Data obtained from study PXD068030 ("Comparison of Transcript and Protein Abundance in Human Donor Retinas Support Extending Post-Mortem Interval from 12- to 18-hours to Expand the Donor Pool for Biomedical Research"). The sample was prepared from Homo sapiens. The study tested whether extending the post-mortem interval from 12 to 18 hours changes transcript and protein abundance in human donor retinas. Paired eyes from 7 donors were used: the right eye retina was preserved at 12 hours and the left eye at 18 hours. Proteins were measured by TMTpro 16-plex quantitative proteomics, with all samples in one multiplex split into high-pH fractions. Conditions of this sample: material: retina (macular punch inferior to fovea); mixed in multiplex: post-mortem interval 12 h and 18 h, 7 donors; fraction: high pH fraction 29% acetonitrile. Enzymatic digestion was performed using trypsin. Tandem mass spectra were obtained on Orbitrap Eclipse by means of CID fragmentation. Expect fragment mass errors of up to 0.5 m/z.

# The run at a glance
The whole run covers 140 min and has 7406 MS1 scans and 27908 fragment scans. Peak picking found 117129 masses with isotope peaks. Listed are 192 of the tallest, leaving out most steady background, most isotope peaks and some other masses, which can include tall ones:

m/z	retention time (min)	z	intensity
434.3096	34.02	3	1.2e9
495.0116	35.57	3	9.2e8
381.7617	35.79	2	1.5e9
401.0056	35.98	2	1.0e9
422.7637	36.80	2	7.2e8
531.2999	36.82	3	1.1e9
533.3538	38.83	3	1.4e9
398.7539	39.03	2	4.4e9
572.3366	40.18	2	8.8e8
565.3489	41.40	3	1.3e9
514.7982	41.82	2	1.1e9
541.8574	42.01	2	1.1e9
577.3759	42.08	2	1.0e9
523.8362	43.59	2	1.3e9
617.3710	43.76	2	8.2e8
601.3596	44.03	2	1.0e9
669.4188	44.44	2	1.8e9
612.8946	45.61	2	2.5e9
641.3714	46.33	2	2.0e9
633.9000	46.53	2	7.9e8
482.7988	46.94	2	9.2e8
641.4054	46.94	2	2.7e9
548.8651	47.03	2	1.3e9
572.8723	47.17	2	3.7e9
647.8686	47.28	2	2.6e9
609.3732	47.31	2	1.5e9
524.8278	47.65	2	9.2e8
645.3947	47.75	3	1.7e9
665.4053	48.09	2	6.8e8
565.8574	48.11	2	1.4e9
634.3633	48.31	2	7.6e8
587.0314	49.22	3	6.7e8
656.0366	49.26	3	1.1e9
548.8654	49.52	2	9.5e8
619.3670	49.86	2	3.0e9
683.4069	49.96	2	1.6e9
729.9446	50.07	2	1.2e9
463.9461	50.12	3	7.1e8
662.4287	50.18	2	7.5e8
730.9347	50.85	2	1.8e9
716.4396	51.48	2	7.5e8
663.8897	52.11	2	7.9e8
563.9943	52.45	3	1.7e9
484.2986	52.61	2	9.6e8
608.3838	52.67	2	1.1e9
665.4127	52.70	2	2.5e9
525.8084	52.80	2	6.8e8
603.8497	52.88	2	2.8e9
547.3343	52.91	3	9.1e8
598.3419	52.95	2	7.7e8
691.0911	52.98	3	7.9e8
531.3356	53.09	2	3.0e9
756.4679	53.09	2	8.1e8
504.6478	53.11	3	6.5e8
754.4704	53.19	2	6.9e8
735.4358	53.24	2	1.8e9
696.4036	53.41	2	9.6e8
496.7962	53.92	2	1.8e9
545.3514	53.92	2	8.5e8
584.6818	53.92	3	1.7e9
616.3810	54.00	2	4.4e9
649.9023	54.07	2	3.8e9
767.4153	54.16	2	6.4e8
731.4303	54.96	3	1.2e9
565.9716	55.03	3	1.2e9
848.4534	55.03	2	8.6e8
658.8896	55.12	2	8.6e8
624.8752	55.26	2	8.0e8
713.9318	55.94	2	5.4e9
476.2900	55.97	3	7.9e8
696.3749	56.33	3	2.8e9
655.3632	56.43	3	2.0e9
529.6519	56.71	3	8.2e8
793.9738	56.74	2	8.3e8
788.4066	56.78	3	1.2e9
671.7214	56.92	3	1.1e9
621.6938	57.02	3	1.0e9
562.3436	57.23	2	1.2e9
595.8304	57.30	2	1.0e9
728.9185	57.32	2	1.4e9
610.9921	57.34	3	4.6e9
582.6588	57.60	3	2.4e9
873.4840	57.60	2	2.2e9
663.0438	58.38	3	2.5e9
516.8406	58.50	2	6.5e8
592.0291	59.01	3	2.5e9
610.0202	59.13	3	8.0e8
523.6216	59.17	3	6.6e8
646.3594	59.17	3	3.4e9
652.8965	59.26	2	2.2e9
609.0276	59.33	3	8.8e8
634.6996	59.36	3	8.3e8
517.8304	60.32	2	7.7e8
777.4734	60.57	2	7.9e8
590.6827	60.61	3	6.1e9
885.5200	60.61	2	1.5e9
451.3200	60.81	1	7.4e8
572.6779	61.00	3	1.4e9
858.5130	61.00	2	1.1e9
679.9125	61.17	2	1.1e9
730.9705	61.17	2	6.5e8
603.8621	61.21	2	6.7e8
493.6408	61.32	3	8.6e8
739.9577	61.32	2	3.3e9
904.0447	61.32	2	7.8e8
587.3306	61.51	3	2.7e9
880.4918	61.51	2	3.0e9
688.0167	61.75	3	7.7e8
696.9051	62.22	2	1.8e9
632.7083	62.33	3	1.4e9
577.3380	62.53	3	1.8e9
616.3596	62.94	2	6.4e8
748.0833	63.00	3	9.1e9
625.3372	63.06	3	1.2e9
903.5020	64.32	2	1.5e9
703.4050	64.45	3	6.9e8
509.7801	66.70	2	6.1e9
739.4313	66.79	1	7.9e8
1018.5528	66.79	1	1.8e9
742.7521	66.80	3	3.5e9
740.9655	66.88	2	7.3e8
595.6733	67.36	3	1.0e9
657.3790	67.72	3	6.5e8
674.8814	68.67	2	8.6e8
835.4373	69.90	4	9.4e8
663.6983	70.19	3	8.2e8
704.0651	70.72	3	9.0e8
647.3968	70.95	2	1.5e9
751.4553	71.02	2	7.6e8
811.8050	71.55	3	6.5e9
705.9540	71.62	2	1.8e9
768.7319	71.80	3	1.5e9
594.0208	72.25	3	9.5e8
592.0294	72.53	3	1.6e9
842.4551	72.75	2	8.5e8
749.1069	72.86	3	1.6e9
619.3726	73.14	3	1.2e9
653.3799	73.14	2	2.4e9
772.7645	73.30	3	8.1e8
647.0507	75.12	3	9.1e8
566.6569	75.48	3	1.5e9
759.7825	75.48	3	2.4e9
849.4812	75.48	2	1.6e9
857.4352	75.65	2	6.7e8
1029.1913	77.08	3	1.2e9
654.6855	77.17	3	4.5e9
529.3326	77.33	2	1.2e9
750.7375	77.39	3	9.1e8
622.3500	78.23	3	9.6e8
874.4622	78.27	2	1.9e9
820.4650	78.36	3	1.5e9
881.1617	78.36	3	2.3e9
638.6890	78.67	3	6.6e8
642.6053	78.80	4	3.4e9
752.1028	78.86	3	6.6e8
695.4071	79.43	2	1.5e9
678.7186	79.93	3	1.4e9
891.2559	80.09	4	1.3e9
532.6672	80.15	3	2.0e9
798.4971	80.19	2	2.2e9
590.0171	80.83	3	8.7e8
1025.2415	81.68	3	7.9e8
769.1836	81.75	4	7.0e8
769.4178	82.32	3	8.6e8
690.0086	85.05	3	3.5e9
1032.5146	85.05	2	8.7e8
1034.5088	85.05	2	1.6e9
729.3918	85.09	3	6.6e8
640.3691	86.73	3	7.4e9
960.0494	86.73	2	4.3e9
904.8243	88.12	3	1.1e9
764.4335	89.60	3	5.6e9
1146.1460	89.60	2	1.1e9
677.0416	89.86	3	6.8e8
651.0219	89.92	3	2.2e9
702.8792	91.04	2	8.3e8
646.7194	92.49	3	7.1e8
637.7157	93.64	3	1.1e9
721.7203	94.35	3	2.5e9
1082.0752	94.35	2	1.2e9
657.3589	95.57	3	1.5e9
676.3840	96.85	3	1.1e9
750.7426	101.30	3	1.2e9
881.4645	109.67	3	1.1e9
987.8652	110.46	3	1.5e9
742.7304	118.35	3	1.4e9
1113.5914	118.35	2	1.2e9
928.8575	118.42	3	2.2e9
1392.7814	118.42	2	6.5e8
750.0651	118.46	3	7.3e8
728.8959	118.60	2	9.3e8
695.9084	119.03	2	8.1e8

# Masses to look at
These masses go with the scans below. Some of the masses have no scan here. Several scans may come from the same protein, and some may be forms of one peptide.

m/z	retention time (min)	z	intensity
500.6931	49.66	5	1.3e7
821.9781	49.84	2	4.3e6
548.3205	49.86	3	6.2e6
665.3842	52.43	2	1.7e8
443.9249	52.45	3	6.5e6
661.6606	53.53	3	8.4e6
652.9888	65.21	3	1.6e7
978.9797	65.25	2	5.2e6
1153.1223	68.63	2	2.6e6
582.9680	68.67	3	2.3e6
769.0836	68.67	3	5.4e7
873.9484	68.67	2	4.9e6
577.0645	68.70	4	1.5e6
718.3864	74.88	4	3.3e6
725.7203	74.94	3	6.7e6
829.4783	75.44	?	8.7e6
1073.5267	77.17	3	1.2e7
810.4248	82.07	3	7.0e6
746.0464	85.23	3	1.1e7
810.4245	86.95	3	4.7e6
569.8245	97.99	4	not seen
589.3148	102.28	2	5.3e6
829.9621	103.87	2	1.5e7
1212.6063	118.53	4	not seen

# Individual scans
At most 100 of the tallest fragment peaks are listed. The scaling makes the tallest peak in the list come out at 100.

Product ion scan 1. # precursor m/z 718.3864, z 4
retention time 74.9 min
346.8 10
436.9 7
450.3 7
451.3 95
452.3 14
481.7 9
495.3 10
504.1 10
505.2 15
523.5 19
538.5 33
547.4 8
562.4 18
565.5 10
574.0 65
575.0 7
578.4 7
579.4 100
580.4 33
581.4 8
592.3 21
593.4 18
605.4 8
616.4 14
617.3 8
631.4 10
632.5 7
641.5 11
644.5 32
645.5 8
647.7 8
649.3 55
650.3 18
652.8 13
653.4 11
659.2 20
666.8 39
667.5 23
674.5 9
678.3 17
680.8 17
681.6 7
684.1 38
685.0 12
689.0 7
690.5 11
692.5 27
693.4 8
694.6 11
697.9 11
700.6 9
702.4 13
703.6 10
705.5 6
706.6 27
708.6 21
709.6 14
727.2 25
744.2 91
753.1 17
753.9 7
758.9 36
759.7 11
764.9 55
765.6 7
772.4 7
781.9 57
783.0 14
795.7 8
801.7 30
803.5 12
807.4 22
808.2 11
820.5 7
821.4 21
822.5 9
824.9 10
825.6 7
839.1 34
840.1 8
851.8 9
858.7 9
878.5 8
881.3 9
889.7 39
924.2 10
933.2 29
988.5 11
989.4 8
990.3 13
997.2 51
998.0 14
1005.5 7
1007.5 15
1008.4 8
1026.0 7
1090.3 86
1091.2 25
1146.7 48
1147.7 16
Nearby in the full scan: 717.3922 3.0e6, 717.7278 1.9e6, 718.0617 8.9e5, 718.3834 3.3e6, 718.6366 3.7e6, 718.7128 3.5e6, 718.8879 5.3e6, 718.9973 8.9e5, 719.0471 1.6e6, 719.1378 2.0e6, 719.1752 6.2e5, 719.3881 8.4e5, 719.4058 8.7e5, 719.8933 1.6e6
Putative peptide: (tmtpro)-EIHDFVLEQFNTSQGELQK(tmtpro) [99%]
Source protein: Phosphatidylinositol 4-kinase alpha (PI4KA, P42356)
Peak annotations: y1 = 451.3 | y1 isotope = 452.3 | b6^2+ = 523.5 | b2 = 547.4 | y2-NH3 = 562.4 | y2 = 579.4 | y2 isotope = 580.4 | b8^2+ = 644.5 | y3-H2O = 674.5 | y3 = 692.5 | y3 isotope = 693.4 | b9^2+ = 708.6 | b10^2+ = 781.9 | y4-H2O = 803.5 | y4 = 821.4 | y4 isotope = 822.5 | b11^2+ = 839.1 | y5 = 878.5 | b12^2+ = 889.7 | b13^2+ = 933.2 | b14^2+ = 997.2 | b16^2+ = 1090.3 | b17^2+ = 1146.7

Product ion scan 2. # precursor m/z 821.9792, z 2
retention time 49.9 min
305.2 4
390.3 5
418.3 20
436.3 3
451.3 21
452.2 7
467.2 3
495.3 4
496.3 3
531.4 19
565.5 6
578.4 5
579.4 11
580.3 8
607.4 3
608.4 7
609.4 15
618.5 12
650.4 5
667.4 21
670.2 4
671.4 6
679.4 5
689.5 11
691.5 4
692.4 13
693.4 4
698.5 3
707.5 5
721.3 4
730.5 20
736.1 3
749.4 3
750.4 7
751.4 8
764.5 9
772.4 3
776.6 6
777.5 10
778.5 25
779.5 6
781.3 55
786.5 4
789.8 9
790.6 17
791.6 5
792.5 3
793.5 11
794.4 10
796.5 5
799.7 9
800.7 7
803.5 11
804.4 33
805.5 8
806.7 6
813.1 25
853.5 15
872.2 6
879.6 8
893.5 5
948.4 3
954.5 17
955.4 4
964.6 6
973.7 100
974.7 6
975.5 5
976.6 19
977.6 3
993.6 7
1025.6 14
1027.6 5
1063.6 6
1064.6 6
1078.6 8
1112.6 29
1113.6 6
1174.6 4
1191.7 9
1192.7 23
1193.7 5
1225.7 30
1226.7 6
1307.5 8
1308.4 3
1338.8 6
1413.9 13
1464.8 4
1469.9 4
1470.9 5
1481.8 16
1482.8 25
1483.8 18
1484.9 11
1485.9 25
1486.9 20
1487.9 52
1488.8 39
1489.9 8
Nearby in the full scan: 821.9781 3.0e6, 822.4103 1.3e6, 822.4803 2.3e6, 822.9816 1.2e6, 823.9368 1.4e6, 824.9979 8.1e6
Putative peptide: (tmtpro)-LLSATGESEK(tmtpro) [99%]
Source protein: Tetraspanin-8 (TSPAN8, P19075)
Peak annotations: a1 = 390.3 | b1 = 418.3 | y1 = 451.3 | y1 isotope = 452.2 | b2 = 531.4 | b3 = 618.5 | y3-NH3 = 650.4 | y3 = 667.4 | b4-H2O = 671.4 | b4 = 689.5 | y4-H2O = 778.5 | b5 = 790.6 | b5 isotope = 791.6 | y4 = 796.5 | precursor-H2O^2+ = 813.1 | y5 = 853.5 | y6 = 954.5 | y6 isotope = 955.4 | b7 = 976.6 | b7 isotope = 977.6 | y7 = 1025.6 | b8 = 1063.6 | y8 = 1112.6 | y8 isotope = 1113.6 | b9-H2O = 1174.6 | b9 = 1192.7 | b9 isotope = 1193.7 | y9 = 1225.7 | y9 isotope = 1226.7

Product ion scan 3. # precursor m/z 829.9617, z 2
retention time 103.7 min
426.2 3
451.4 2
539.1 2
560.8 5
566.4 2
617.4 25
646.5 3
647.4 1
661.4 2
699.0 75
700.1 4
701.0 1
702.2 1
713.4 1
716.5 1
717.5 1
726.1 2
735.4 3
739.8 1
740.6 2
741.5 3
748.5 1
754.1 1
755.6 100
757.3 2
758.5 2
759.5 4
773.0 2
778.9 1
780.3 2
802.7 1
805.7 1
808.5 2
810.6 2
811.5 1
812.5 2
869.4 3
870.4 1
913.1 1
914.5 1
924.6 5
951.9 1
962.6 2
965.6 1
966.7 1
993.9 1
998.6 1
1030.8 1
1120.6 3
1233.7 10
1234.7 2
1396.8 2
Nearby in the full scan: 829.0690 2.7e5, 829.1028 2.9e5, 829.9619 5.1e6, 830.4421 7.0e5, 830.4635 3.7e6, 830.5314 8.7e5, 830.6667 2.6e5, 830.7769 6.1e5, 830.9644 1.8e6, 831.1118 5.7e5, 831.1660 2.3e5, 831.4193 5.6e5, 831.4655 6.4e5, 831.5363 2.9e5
Putative peptide: (tmtpro)-SAAIYNPVIYIM [90%]
Source protein: Rhodopsin (RHO, P08100)
Peak annotations: y3 = 426.2 | b9^2+ = 617.4 | y6 = 735.4 | b5 = 810.6 | b5 isotope = 811.5 | b6 = 924.6 | b8 = 1120.6 | b9 = 1233.7 | b9 isotope = 1234.7

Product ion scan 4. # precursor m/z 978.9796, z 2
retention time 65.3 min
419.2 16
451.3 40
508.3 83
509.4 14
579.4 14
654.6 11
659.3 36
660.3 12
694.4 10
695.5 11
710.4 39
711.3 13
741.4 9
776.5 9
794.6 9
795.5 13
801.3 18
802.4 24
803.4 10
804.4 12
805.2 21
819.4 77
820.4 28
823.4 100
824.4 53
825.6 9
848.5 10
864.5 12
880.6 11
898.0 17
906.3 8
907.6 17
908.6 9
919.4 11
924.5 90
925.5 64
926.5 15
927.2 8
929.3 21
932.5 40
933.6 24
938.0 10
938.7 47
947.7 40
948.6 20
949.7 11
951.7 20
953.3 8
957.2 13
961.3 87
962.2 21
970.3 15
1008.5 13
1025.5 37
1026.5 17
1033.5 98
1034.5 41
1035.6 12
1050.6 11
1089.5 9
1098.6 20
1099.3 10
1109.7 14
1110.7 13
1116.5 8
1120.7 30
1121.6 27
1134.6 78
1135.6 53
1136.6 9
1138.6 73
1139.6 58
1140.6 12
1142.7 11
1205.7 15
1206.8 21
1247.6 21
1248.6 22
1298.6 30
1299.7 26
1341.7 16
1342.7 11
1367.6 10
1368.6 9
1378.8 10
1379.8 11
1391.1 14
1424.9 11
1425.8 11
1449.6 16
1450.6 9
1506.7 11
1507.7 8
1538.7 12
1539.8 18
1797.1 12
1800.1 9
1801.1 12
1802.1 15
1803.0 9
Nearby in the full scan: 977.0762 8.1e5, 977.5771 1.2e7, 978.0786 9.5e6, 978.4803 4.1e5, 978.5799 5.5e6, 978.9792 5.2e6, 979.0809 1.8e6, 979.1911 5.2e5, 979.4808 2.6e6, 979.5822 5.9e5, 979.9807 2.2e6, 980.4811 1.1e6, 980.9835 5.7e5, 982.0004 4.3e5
Putative peptide: (tmtpro)-NC(cam)MLTTIC(cam)C(triox)GK(tmtpro) [90%]
Source protein: Rhodopsin (RHO, P08100)
Peak annotations: b1 = 419.2 | y1 = 451.3 | y2 = 508.3 | y2 isotope = 509.4 | b2 = 579.4 | y3 = 659.3 | y3 isotope = 660.3 | b3 = 710.4 | b3 isotope = 711.3 | a4 = 795.5 | y4-H2O = 801.3 | y4-NH3 = 802.4 | y4-NH3 isotope = 803.4 | y4 = 819.4 | y4 isotope = 820.4 | b4 = 823.4 | b4 isotope = 824.4 | b5 = 924.5 | b5 isotope = 925.5 | y5 = 932.5 | y5 isotope = 933.6 | precursor-H2O^2+ = 970.3 | b6-NH3 = 1008.5 | b6 = 1025.5 | b6 isotope = 1026.5 | y6 = 1033.5 | y6 isotope = 1034.5 | y7-H2O = 1116.5 | b7-H2O = 1120.7 | y7 = 1134.6 | y7 isotope = 1135.6 | b7 = 1138.6 | b7 isotope = 1139.6 | y8 = 1247.6 | b8 = 1298.6 | b8 isotope = 1299.7 | y9 = 1378.8 | b9 = 1449.6 | b9 isotope = 1450.6 | b10 = 1506.7 | b10 isotope = 1507.7 | y10 = 1538.7

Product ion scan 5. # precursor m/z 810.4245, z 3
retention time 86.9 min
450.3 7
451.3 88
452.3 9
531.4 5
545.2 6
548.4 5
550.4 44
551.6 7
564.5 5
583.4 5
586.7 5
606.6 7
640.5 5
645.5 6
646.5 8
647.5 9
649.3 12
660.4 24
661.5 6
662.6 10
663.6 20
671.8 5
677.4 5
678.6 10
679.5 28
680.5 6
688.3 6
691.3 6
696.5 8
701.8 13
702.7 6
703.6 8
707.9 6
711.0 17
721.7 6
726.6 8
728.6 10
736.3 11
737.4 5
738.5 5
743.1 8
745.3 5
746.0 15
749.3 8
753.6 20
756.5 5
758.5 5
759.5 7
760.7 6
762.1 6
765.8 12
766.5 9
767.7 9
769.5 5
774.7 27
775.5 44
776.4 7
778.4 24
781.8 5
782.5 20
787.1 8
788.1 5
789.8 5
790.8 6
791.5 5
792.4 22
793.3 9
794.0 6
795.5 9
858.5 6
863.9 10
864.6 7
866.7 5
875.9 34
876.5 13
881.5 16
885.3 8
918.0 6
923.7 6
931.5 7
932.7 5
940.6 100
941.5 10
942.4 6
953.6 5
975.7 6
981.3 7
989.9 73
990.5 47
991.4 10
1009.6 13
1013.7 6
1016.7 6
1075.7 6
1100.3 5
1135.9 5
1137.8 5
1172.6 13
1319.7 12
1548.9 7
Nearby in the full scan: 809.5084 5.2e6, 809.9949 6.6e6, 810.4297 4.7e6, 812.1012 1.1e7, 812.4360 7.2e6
Putative peptide: (tmtpro)-LLM(ox)SEDYFTQAMEVK(tmtpro) [99%]
Source protein: Leucine-rich PPR motif-containing protein, mitochondrial (LRPPRC, P42704)
Peak annotations: y1 = 451.3 | y1 isotope = 452.3 | b2 = 531.4 | y2 = 550.4 | y2 isotope = 551.6 | b8^2+ or b3-H2O = 660.4 | b3 = 678.6 | y3 = 679.5 | y3 isotope = 680.5 | y9^2+ or b9^2+ = 711.0 | y4-H2O = 792.4 | y4-H2O isotope = 793.3 | b12^2+ = 875.9 | y12^2+ or b5-H2O = 876.5 | y5 = 881.5 | b13^2+ = 940.6 | b14^2+ = 989.9 | y6 = 1009.6 | b7 = 1172.6 | b8 = 1319.7 | b10 = 1548.9

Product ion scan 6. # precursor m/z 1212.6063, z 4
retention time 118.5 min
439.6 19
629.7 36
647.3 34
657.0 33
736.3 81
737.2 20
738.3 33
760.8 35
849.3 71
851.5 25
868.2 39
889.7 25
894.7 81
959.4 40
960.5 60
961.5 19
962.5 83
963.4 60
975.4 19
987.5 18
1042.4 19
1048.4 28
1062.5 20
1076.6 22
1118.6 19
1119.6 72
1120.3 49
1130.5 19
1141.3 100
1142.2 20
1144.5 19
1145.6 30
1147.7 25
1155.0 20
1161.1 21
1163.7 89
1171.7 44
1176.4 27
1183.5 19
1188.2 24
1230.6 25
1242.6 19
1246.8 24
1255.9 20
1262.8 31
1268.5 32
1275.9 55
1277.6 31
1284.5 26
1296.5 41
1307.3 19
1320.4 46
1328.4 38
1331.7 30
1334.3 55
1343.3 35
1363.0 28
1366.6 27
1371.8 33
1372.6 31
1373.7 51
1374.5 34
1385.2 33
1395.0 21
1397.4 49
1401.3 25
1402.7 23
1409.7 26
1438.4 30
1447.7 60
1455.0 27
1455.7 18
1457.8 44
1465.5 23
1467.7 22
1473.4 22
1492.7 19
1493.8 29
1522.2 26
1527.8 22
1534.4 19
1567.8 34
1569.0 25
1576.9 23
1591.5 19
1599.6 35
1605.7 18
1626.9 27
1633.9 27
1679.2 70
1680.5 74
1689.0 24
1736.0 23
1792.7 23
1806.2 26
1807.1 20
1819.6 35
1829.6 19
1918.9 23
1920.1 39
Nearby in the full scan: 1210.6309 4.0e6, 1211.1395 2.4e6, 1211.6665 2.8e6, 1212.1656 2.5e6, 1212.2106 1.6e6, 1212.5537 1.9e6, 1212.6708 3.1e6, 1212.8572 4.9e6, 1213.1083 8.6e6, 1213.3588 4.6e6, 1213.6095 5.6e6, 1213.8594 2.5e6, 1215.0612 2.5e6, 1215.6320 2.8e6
Putative peptide: (tmtpro)-LDNLQQEIDFLTALYQAELSQM(ox)QTQISETNVILSMDNNR [90%]
Source protein: Keratin, type II cytoskeletal 1 (KRT1, P04264) (or a close relative), a common contaminant
Peak annotations: b3 = 647.3 | y6 = 736.3 | y6 isotope = 737.2 | y7 = 849.3 | y8 = 962.5 | y8 isotope = 963.4 | y19^2+ = 1119.6 | b7 = 1145.6 | y22^2+ = 1284.5 | b9 = 1373.7 | y25^2+ = 1465.5 | y13 = 1492.7 | y26^2+ = 1522.2 | y14 = 1605.7 | b11 = 1633.9 | b14 = 1918.9

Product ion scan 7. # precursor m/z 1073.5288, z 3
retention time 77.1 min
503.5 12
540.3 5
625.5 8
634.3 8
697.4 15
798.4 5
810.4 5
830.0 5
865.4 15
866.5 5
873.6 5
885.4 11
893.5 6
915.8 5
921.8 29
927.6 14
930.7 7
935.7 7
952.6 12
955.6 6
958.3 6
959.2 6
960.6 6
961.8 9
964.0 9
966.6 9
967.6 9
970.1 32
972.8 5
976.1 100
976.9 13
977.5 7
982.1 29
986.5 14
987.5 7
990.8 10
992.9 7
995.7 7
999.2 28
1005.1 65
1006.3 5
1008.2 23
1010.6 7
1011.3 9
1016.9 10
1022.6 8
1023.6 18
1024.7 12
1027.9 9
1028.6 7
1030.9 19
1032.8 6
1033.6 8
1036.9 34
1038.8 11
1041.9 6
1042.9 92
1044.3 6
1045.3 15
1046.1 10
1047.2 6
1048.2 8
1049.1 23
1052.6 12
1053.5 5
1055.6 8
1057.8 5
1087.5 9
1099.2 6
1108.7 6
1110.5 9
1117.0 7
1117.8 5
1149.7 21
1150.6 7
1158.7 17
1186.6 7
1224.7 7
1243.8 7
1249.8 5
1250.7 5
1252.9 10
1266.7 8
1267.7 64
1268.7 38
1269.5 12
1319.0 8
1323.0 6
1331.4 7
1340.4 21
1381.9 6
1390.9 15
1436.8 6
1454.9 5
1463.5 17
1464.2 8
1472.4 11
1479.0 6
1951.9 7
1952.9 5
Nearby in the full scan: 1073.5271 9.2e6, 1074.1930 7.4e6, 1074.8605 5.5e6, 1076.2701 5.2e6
Putative peptide: no reliable match

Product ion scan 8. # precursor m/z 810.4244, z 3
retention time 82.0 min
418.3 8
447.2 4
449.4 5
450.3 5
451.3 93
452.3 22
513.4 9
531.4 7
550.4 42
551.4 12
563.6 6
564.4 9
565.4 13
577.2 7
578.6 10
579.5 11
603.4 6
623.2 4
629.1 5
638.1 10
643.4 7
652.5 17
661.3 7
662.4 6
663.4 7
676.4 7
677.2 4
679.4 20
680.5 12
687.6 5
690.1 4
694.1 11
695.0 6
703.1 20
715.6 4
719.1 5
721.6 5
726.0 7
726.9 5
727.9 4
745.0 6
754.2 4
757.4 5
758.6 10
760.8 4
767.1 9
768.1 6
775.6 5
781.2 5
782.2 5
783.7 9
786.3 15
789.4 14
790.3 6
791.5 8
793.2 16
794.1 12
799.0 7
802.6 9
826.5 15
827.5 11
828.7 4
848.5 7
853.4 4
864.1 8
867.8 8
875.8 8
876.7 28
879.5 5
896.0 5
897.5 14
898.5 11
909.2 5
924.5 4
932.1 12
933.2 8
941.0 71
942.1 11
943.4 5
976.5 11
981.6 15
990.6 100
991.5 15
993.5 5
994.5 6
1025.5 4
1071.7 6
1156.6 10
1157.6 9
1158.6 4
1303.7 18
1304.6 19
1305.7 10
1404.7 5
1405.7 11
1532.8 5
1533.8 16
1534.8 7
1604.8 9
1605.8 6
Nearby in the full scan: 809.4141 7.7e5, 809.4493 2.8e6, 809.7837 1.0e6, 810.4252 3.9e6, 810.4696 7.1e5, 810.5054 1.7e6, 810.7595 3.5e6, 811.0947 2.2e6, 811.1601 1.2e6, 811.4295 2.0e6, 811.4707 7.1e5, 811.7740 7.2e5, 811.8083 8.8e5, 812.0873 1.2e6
Same precursor as scan 5, but 5 min earlier. A modification may sit on another residue here, which would move the fragments between the two sites. The peaks in common include scan 5's b2, y1, y2 and y3.
Putative peptide: (tmtpro)-LLMSEDYFTQAM(ox)EVK(tmtpro) [99%]
Source protein: Leucine-rich PPR motif-containing protein, mitochondrial (LRPPRC, P42704)
Peak annotations: b1 = 418.3 | y5^2+ = 449.4 | y1 = 451.3 | y1 isotope = 452.3 | b2-H2O or y6^2+ = 513.4 | b2 = 531.4 | y2 = 550.4 | y2 isotope = 551.4 | b8^2+ = 652.5 | y3 = 679.4 | b9-H2O^2+ = 694.1 | b9^2+ = 703.1 | y9^2+ = 719.1 | b10^2+ = 767.1 | b11^2+ = 802.6 | y4 = 826.5 | y5 = 897.5 | b6 = 993.5 | y6 = 1025.5 | b7 = 1156.6 | b7 isotope = 1157.6 | b8 = 1303.7 | b9 = 1404.7 | b10 = 1532.8 | y10-H2O = 1533.8

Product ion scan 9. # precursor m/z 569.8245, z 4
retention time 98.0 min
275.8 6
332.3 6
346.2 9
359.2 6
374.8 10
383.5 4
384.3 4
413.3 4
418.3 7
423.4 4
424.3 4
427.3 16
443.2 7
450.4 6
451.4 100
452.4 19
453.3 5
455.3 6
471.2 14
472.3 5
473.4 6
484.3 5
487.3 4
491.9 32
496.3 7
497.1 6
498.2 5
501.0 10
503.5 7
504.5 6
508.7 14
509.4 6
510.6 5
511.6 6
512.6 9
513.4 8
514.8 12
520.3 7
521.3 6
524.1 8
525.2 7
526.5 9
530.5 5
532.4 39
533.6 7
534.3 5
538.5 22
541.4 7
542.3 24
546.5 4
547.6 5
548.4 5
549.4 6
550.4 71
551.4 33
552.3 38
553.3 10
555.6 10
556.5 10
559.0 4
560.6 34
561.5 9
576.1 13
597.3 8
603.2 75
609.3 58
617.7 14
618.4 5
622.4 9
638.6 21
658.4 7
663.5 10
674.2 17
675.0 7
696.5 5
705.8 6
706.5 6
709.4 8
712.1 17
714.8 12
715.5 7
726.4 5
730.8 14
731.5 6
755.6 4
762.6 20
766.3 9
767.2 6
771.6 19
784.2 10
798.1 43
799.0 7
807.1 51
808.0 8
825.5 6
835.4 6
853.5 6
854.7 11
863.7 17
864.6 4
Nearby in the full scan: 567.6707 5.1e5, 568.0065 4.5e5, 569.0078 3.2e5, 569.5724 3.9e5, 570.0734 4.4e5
Putative peptide: (tmtpro)-SETSGSFEDALLAIVK(tmtpro) at M+1 [99%]
Source protein: Annexin A4 (ANXA4, P09525)
Peak annotations: y1 = 451.4 | y1 isotope = 452.4 | y2-H2O = 532.4 | y2-H2O isotope = 533.6 | y2 = 550.4 | y2 isotope = 551.4 | b8-H2O^2+ = 556.5 | b3 = 622.4 | y9^2+ = 638.6 | y3 = 663.5 | b4 = 709.4 | y10^2+ = 712.1 | b11^2+ = 714.8 | b5 = 766.3 | b5 isotope = 767.2 | b12^2+ = 771.6 | y12^2+ = 784.2 | b13-H2O^2+ = 798.1 | b13^2+ = 807.1 | b6 = 853.5 | b14-H2O^2+ = 854.7 | b14^2+ = 863.7

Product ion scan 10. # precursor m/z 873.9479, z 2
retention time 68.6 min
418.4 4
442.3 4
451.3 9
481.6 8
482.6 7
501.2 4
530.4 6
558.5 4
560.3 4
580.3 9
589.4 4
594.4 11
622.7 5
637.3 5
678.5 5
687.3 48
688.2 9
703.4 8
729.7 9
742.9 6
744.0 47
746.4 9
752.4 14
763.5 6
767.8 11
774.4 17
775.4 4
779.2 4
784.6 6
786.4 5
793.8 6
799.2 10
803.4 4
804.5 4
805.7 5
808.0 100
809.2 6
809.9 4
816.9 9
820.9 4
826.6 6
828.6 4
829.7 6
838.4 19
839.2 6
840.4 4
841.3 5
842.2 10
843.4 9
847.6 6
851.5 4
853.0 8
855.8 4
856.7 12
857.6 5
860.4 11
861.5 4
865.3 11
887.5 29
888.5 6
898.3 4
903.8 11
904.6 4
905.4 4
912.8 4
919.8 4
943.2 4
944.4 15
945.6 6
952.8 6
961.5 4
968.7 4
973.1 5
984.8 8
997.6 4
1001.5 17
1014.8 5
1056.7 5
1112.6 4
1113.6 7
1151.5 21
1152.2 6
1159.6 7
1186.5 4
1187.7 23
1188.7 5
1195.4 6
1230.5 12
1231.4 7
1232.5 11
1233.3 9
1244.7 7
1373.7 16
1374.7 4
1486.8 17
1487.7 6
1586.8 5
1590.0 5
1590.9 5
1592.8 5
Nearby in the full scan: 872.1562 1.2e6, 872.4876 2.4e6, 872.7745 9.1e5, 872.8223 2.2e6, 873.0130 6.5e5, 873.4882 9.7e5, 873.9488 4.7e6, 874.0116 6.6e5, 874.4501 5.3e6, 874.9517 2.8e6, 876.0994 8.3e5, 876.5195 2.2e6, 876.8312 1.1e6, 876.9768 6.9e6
Putative peptide: (tmtpro)-HFNALGGWGELQN [99%]
Source protein: Leukotriene A-4 hydrolase (LTA4H, P09960)
Peak annotations: b1 = 442.3 | y5 = 560.3 | b2 = 589.4 | b8^2+ = 594.4 | b10^2+ = 687.3 | b3 = 703.4 | b11^2+ = 744.0 | y6 or a4 = 746.4 | b4 = 774.4 | b4 isotope = 775.4 | y7-NH3 = 786.4 | y7 = 803.4 | b12^2+ = 808.0 | y8 = 860.4 | y8 isotope = 861.5 | b5 = 887.5 | b5 isotope = 888.5 | b6 = 944.4 | b6 isotope = 945.6 | b7 = 1001.5 | a8 = 1159.6 | b8 = 1187.7 | b8 isotope = 1188.7 | b9 = 1244.7 | b10 = 1373.7 | b10 isotope = 1374.7 | b11 = 1486.8 | b11 isotope = 1487.7

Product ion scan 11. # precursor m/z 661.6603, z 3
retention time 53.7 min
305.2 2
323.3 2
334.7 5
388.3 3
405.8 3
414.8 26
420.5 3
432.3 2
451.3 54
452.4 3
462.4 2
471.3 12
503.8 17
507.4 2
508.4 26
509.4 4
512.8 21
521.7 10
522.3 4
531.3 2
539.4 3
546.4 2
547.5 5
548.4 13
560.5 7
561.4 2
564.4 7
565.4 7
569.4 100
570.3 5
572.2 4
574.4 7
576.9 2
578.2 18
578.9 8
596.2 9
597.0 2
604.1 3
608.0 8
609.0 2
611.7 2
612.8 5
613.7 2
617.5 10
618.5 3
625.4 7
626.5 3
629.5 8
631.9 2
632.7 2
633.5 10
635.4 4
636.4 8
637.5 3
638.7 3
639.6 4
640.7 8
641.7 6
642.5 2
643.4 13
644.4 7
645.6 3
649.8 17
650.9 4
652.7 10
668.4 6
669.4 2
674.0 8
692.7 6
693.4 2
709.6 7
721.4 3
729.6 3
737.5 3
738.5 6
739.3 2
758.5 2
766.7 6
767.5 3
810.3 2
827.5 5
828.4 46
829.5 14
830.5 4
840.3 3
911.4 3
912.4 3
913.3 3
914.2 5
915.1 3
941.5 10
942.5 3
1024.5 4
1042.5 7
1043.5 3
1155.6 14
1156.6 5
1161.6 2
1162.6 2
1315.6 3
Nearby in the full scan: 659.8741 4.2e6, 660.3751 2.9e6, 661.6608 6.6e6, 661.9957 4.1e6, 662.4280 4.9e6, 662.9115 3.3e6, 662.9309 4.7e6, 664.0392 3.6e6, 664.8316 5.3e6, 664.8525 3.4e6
Putative peptide: (tmtpro)-N(deam)C(cam)M(ox)LTTIC(cam)C(cam)GK(tmtpro) [65%]
Source protein: Rhodopsin (RHO, P08100), if the peptide is right
Peak annotations: y4^2+ = 414.8 | y1 = 451.3 | y1 isotope = 452.4 | b5^2+ or y5^2+ = 471.3 | y2 = 508.4 | y2 isotope = 509.4 | b6-H2O^2+ or y6-H2O^2+ = 512.8 | y6^2+ or b6^2+ = 521.7 | b7-H2O^2+ = 569.4 | b7^2+ = 578.2 | y3 = 668.4 | y3 isotope = 669.4 | y4 = 828.4 | y4 isotope = 829.5 | y5 or b5 = 941.5 | b7 = 1155.6 | b7 isotope = 1156.6 | b8 = 1315.6

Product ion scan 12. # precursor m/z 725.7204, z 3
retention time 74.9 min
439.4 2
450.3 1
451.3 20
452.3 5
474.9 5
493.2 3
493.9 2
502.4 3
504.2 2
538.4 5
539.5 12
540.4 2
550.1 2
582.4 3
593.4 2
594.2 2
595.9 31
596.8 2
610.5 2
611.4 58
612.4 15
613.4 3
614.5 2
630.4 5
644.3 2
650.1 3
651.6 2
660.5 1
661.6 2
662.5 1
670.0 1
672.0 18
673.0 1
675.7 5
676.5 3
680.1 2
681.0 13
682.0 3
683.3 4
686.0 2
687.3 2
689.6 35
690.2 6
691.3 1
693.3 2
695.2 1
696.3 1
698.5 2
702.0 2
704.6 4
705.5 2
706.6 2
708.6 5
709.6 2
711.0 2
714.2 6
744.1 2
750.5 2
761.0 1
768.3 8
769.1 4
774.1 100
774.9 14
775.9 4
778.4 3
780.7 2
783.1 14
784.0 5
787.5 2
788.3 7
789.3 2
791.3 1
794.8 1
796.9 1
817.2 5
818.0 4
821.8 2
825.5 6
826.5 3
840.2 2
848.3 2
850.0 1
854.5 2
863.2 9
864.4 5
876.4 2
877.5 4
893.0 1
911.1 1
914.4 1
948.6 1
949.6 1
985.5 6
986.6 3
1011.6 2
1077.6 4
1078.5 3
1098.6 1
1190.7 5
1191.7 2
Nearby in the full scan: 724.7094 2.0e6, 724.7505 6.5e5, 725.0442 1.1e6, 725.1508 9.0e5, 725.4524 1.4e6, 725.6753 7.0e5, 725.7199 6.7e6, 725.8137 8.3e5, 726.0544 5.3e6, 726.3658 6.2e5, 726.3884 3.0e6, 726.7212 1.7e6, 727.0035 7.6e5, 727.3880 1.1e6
Putative peptide: not identified

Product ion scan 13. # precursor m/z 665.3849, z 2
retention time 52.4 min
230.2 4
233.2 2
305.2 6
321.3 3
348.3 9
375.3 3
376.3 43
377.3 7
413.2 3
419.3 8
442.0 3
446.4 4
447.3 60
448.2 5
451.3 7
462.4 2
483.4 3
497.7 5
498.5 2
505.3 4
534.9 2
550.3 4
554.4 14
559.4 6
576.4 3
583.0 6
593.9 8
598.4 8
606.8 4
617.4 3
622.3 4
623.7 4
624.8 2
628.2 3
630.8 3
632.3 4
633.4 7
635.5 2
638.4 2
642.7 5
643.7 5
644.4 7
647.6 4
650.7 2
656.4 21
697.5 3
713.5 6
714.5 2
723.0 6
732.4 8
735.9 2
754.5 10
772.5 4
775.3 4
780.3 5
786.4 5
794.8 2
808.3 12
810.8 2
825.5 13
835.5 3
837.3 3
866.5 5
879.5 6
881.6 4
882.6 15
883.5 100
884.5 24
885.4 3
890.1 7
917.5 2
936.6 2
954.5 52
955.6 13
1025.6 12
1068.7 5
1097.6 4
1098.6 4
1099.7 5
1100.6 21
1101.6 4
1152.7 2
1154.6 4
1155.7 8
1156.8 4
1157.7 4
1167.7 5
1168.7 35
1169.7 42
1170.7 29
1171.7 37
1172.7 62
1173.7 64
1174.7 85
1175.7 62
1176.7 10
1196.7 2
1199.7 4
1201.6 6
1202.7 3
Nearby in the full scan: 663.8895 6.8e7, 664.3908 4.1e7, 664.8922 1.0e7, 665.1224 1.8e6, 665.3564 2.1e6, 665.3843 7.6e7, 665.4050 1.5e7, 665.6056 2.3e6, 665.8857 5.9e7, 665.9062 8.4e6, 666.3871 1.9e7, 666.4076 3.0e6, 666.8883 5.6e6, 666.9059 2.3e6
Putative peptide: (tmtpro)-AAPPLAGWSR [99%]
Source protein: Rhodopsin (RHO, P08100)
Peak annotations: a1 = 348.3 | b1 = 376.3 | b1 isotope = 377.3 | a2 = 419.3 | b2 = 447.3 | y3 = 448.2 | y4 = 505.3 | y5 = 576.4 | precursor-H2O^2+ = 656.4 | b5 = 754.5 | y7 = 786.4 | b6 = 825.5 | b7 = 882.6 | y8 = 883.5 | y8 isotope = 884.5 | y9-H2O = 936.6 | y9 = 954.5 | y9 isotope = 955.6 | b8 = 1068.7 | b9 = 1155.7 | b9 isotope = 1156.8

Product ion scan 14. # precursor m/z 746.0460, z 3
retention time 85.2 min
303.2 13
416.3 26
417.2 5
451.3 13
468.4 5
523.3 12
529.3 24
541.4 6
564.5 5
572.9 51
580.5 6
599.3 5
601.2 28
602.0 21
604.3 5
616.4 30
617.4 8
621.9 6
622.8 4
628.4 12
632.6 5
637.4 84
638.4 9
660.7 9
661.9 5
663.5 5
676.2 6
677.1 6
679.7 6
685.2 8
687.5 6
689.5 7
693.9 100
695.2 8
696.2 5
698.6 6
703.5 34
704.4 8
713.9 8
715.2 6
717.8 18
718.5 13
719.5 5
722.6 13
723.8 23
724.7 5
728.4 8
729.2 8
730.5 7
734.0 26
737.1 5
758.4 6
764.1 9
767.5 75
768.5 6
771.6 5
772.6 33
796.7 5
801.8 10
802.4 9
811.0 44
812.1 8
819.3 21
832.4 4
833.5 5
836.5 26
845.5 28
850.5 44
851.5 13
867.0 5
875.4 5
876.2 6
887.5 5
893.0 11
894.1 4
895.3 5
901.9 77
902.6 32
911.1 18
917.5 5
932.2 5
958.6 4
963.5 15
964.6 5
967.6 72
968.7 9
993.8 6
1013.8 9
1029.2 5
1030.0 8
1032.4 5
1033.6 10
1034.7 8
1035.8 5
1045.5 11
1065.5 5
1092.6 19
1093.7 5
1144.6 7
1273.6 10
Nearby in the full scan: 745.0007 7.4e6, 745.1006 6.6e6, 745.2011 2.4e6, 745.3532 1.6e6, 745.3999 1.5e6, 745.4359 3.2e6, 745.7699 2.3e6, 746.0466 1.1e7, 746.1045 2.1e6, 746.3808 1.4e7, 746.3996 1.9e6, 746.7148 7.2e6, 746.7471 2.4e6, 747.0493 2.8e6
Putative peptide: (tmtpro)-YC(cam)SSDQVEIFSSLLQR [99%]
Source protein: Phosphatidylinositol 4-kinase alpha (PI4KA, P42356) (or a close relative)
Peak annotations: y2 = 303.2 | y3 = 416.3 | y3 isotope = 417.2 | b1 = 468.4 | b6^2+ = 523.3 | y4 = 529.3 | b7^2+ = 572.9 | y5-NH3 = 599.3 | y5 = 616.4 | y5 isotope = 617.4 | b2 or b8-H2O^2+ = 628.4 | b8^2+ = 637.4 | y11^2+ = 660.7 | b9^2+ = 693.9 | y6 = 703.5 | y6 isotope = 704.4 | y12^2+ = 717.8 | b10^2+ = 767.5 | b4 = 802.4 | b11^2+ = 811.0 | b12-H2O^2+ = 845.5 | y7 = 850.5 | y7 isotope = 851.5 | b13-H2O^2+ = 901.9 | b13^2+ = 911.1 | b5 = 917.5 | y8 = 963.5 | y8 isotope = 964.6 | b14^2+ = 967.6 | b6 = 1045.5 | y9 = 1092.6 | y9 isotope = 1093.7 | b7 = 1144.6 | b8 = 1273.6

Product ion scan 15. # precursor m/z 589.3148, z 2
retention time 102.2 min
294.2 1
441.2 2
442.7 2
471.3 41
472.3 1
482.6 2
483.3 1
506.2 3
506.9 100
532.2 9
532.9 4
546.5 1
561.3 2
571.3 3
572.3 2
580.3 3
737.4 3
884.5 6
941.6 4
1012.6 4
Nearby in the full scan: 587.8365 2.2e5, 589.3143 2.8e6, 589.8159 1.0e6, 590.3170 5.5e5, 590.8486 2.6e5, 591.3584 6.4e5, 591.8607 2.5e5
Putative peptide: (tmtpro)-AVDFFGAF [90%]
Source protein: Protein transport protein Sec24C (SEC24C, P53992)
Peak annotations: y3 = 294.2 | y4 = 441.2 | y5-NH3 = 571.3 | precursor-H2O^2+ = 580.3 | b4 = 737.4 | b5 = 884.5 | b6 = 941.6 | b7 = 1012.6

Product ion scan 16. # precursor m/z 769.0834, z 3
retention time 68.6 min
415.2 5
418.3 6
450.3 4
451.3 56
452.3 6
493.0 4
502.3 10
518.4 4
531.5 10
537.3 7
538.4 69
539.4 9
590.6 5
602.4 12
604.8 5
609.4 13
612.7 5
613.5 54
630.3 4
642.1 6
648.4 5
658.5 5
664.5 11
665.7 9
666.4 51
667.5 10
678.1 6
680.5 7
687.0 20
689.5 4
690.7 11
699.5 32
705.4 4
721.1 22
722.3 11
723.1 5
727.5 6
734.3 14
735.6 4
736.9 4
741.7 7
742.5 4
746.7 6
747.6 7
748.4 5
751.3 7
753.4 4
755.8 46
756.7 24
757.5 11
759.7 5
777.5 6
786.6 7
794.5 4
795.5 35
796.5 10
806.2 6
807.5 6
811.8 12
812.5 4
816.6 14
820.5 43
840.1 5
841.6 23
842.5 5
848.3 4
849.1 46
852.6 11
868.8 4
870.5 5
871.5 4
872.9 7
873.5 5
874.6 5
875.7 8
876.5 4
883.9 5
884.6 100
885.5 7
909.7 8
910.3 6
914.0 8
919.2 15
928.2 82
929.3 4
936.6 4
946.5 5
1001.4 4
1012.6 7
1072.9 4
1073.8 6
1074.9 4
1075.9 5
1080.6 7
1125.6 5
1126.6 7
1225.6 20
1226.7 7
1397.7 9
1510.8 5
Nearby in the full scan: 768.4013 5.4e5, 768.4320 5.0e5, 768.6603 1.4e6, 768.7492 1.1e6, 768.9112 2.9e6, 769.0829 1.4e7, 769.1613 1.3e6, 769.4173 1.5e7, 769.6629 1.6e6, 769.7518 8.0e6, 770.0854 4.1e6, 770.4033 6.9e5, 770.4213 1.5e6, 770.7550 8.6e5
Putative peptide: (tmtpro)-LIASYC(cam)NVGDIEGASK(tmtpro) [99%]
Source protein: Leucine-rich PPR motif-containing protein, mitochondrial (LRPPRC, P42704)
Peak annotations: b1 = 418.3 | y1 = 451.3 | y1 isotope = 452.3 | b2 = 531.5 | y2 = 538.4 | y2 isotope = 539.4 | b3 = 602.4 | y3 = 609.4 | b8^2+ = 613.5 | y4-H2O = 648.4 | y4 = 666.4 | y4 isotope = 667.5 | b4 = 689.5 | b10^2+ = 699.5 | y11^2+ = 727.5 | b11^2+ = 755.8 | y5-H2O = 777.5 | y5 = 795.5 | y5 isotope = 796.5 | b12^2+ = 820.5 | b13^2+ = 849.1 | b5 or y13^2+ = 852.6 | b14^2+ = 884.6 | b15-H2O^2+ = 919.2 | b15^2+ = 928.2 | b6 = 1012.6 | y8 = 1080.6 | b7 = 1126.6 | b8 = 1225.6 | b8 isotope = 1226.7 | b10 = 1397.7 | b11 = 1510.8

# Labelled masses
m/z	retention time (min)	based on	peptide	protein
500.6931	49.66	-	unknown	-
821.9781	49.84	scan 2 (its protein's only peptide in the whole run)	(tmtpro)-LLSATGESEK(tmtpro)	TSPAN8 (rests on one peptide)
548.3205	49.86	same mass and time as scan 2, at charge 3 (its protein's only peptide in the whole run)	(tmtpro)-LLSATGESEK(tmtpro)	TSPAN8 (rests on one peptide)
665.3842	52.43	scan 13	(tmtpro)-AAPPLAGWSR	RHO
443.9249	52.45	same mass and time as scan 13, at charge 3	(tmtpro)-AAPPLAGWSR	RHO
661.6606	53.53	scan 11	(tmtpro)-N(deam)C(cam)M(ox)LTTIC(cam)C(cam)GK(tmtpro) (uncertain)	RHO, if the peptide is right
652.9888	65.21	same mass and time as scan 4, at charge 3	(tmtpro)-NC(cam)MLTTIC(cam)C(triox)GK(tmtpro)	RHO
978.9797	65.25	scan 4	(tmtpro)-NC(cam)MLTTIC(cam)C(triox)GK(tmtpro)	RHO
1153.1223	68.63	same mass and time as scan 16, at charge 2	(tmtpro)-LIASYC(cam)NVGDIEGASK(tmtpro)	LRPPRC
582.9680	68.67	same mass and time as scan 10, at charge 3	(tmtpro)-HFNALGGWGELQN	LTA4H
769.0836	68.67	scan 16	(tmtpro)-LIASYC(cam)NVGDIEGASK(tmtpro)	LRPPRC
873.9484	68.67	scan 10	(tmtpro)-HFNALGGWGELQN	LTA4H
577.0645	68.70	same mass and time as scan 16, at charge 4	(tmtpro)-LIASYC(cam)NVGDIEGASK(tmtpro)	LRPPRC
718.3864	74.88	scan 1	(tmtpro)-EIHDFVLEQFNTSQGELQK(tmtpro)	PI4KA
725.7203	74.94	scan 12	unknown	-
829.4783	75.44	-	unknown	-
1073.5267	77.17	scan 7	unknown	-
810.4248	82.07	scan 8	(tmtpro)-LLMSEDYFTQAM(ox)EVK(tmtpro)	LRPPRC
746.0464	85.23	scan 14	(tmtpro)-YC(cam)SSDQVEIFSSLLQR	PI4KA (or a close relative)
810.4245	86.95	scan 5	(tmtpro)-LLM(ox)SEDYFTQAMEVK(tmtpro)	LRPPRC
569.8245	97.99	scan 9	(tmtpro)-SETSGSFEDALLAIVK(tmtpro) at M+1	ANXA4
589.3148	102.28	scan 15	(tmtpro)-AVDFFGAF	SEC24C
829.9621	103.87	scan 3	(tmtpro)-SAAIYNPVIYIM	RHO
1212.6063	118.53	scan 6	(tmtpro)-LDNLQQEIDFLTALYQAELSQM(ox)QTQISETNVILSMDNNR	KRT1 (or a close relative), a contaminant

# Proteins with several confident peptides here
- Scans 1 and 14: 2 peptides of Phosphatidylinositol 4-kinase alpha (PI4KA, P42356). These scans cover residues 398-416 and 1311-1326 of its 2102 residues. 1 of the peptides could also come from a close relative.
- Scans 3, 4 and 13: 3 peptides of Rhodopsin (RHO, P08100). These scans cover residues 168-177, 297-308 and 315-325 of its 348 residues. Scan 11 may belong here too.
- Scans 5, 8 and 16: 2 peptides of Leucine-rich PPR motif-containing protein, mitochondrial (LRPPRC, P42704). These scans cover residues 203-218 and 1076-1090 of its 1394 residues.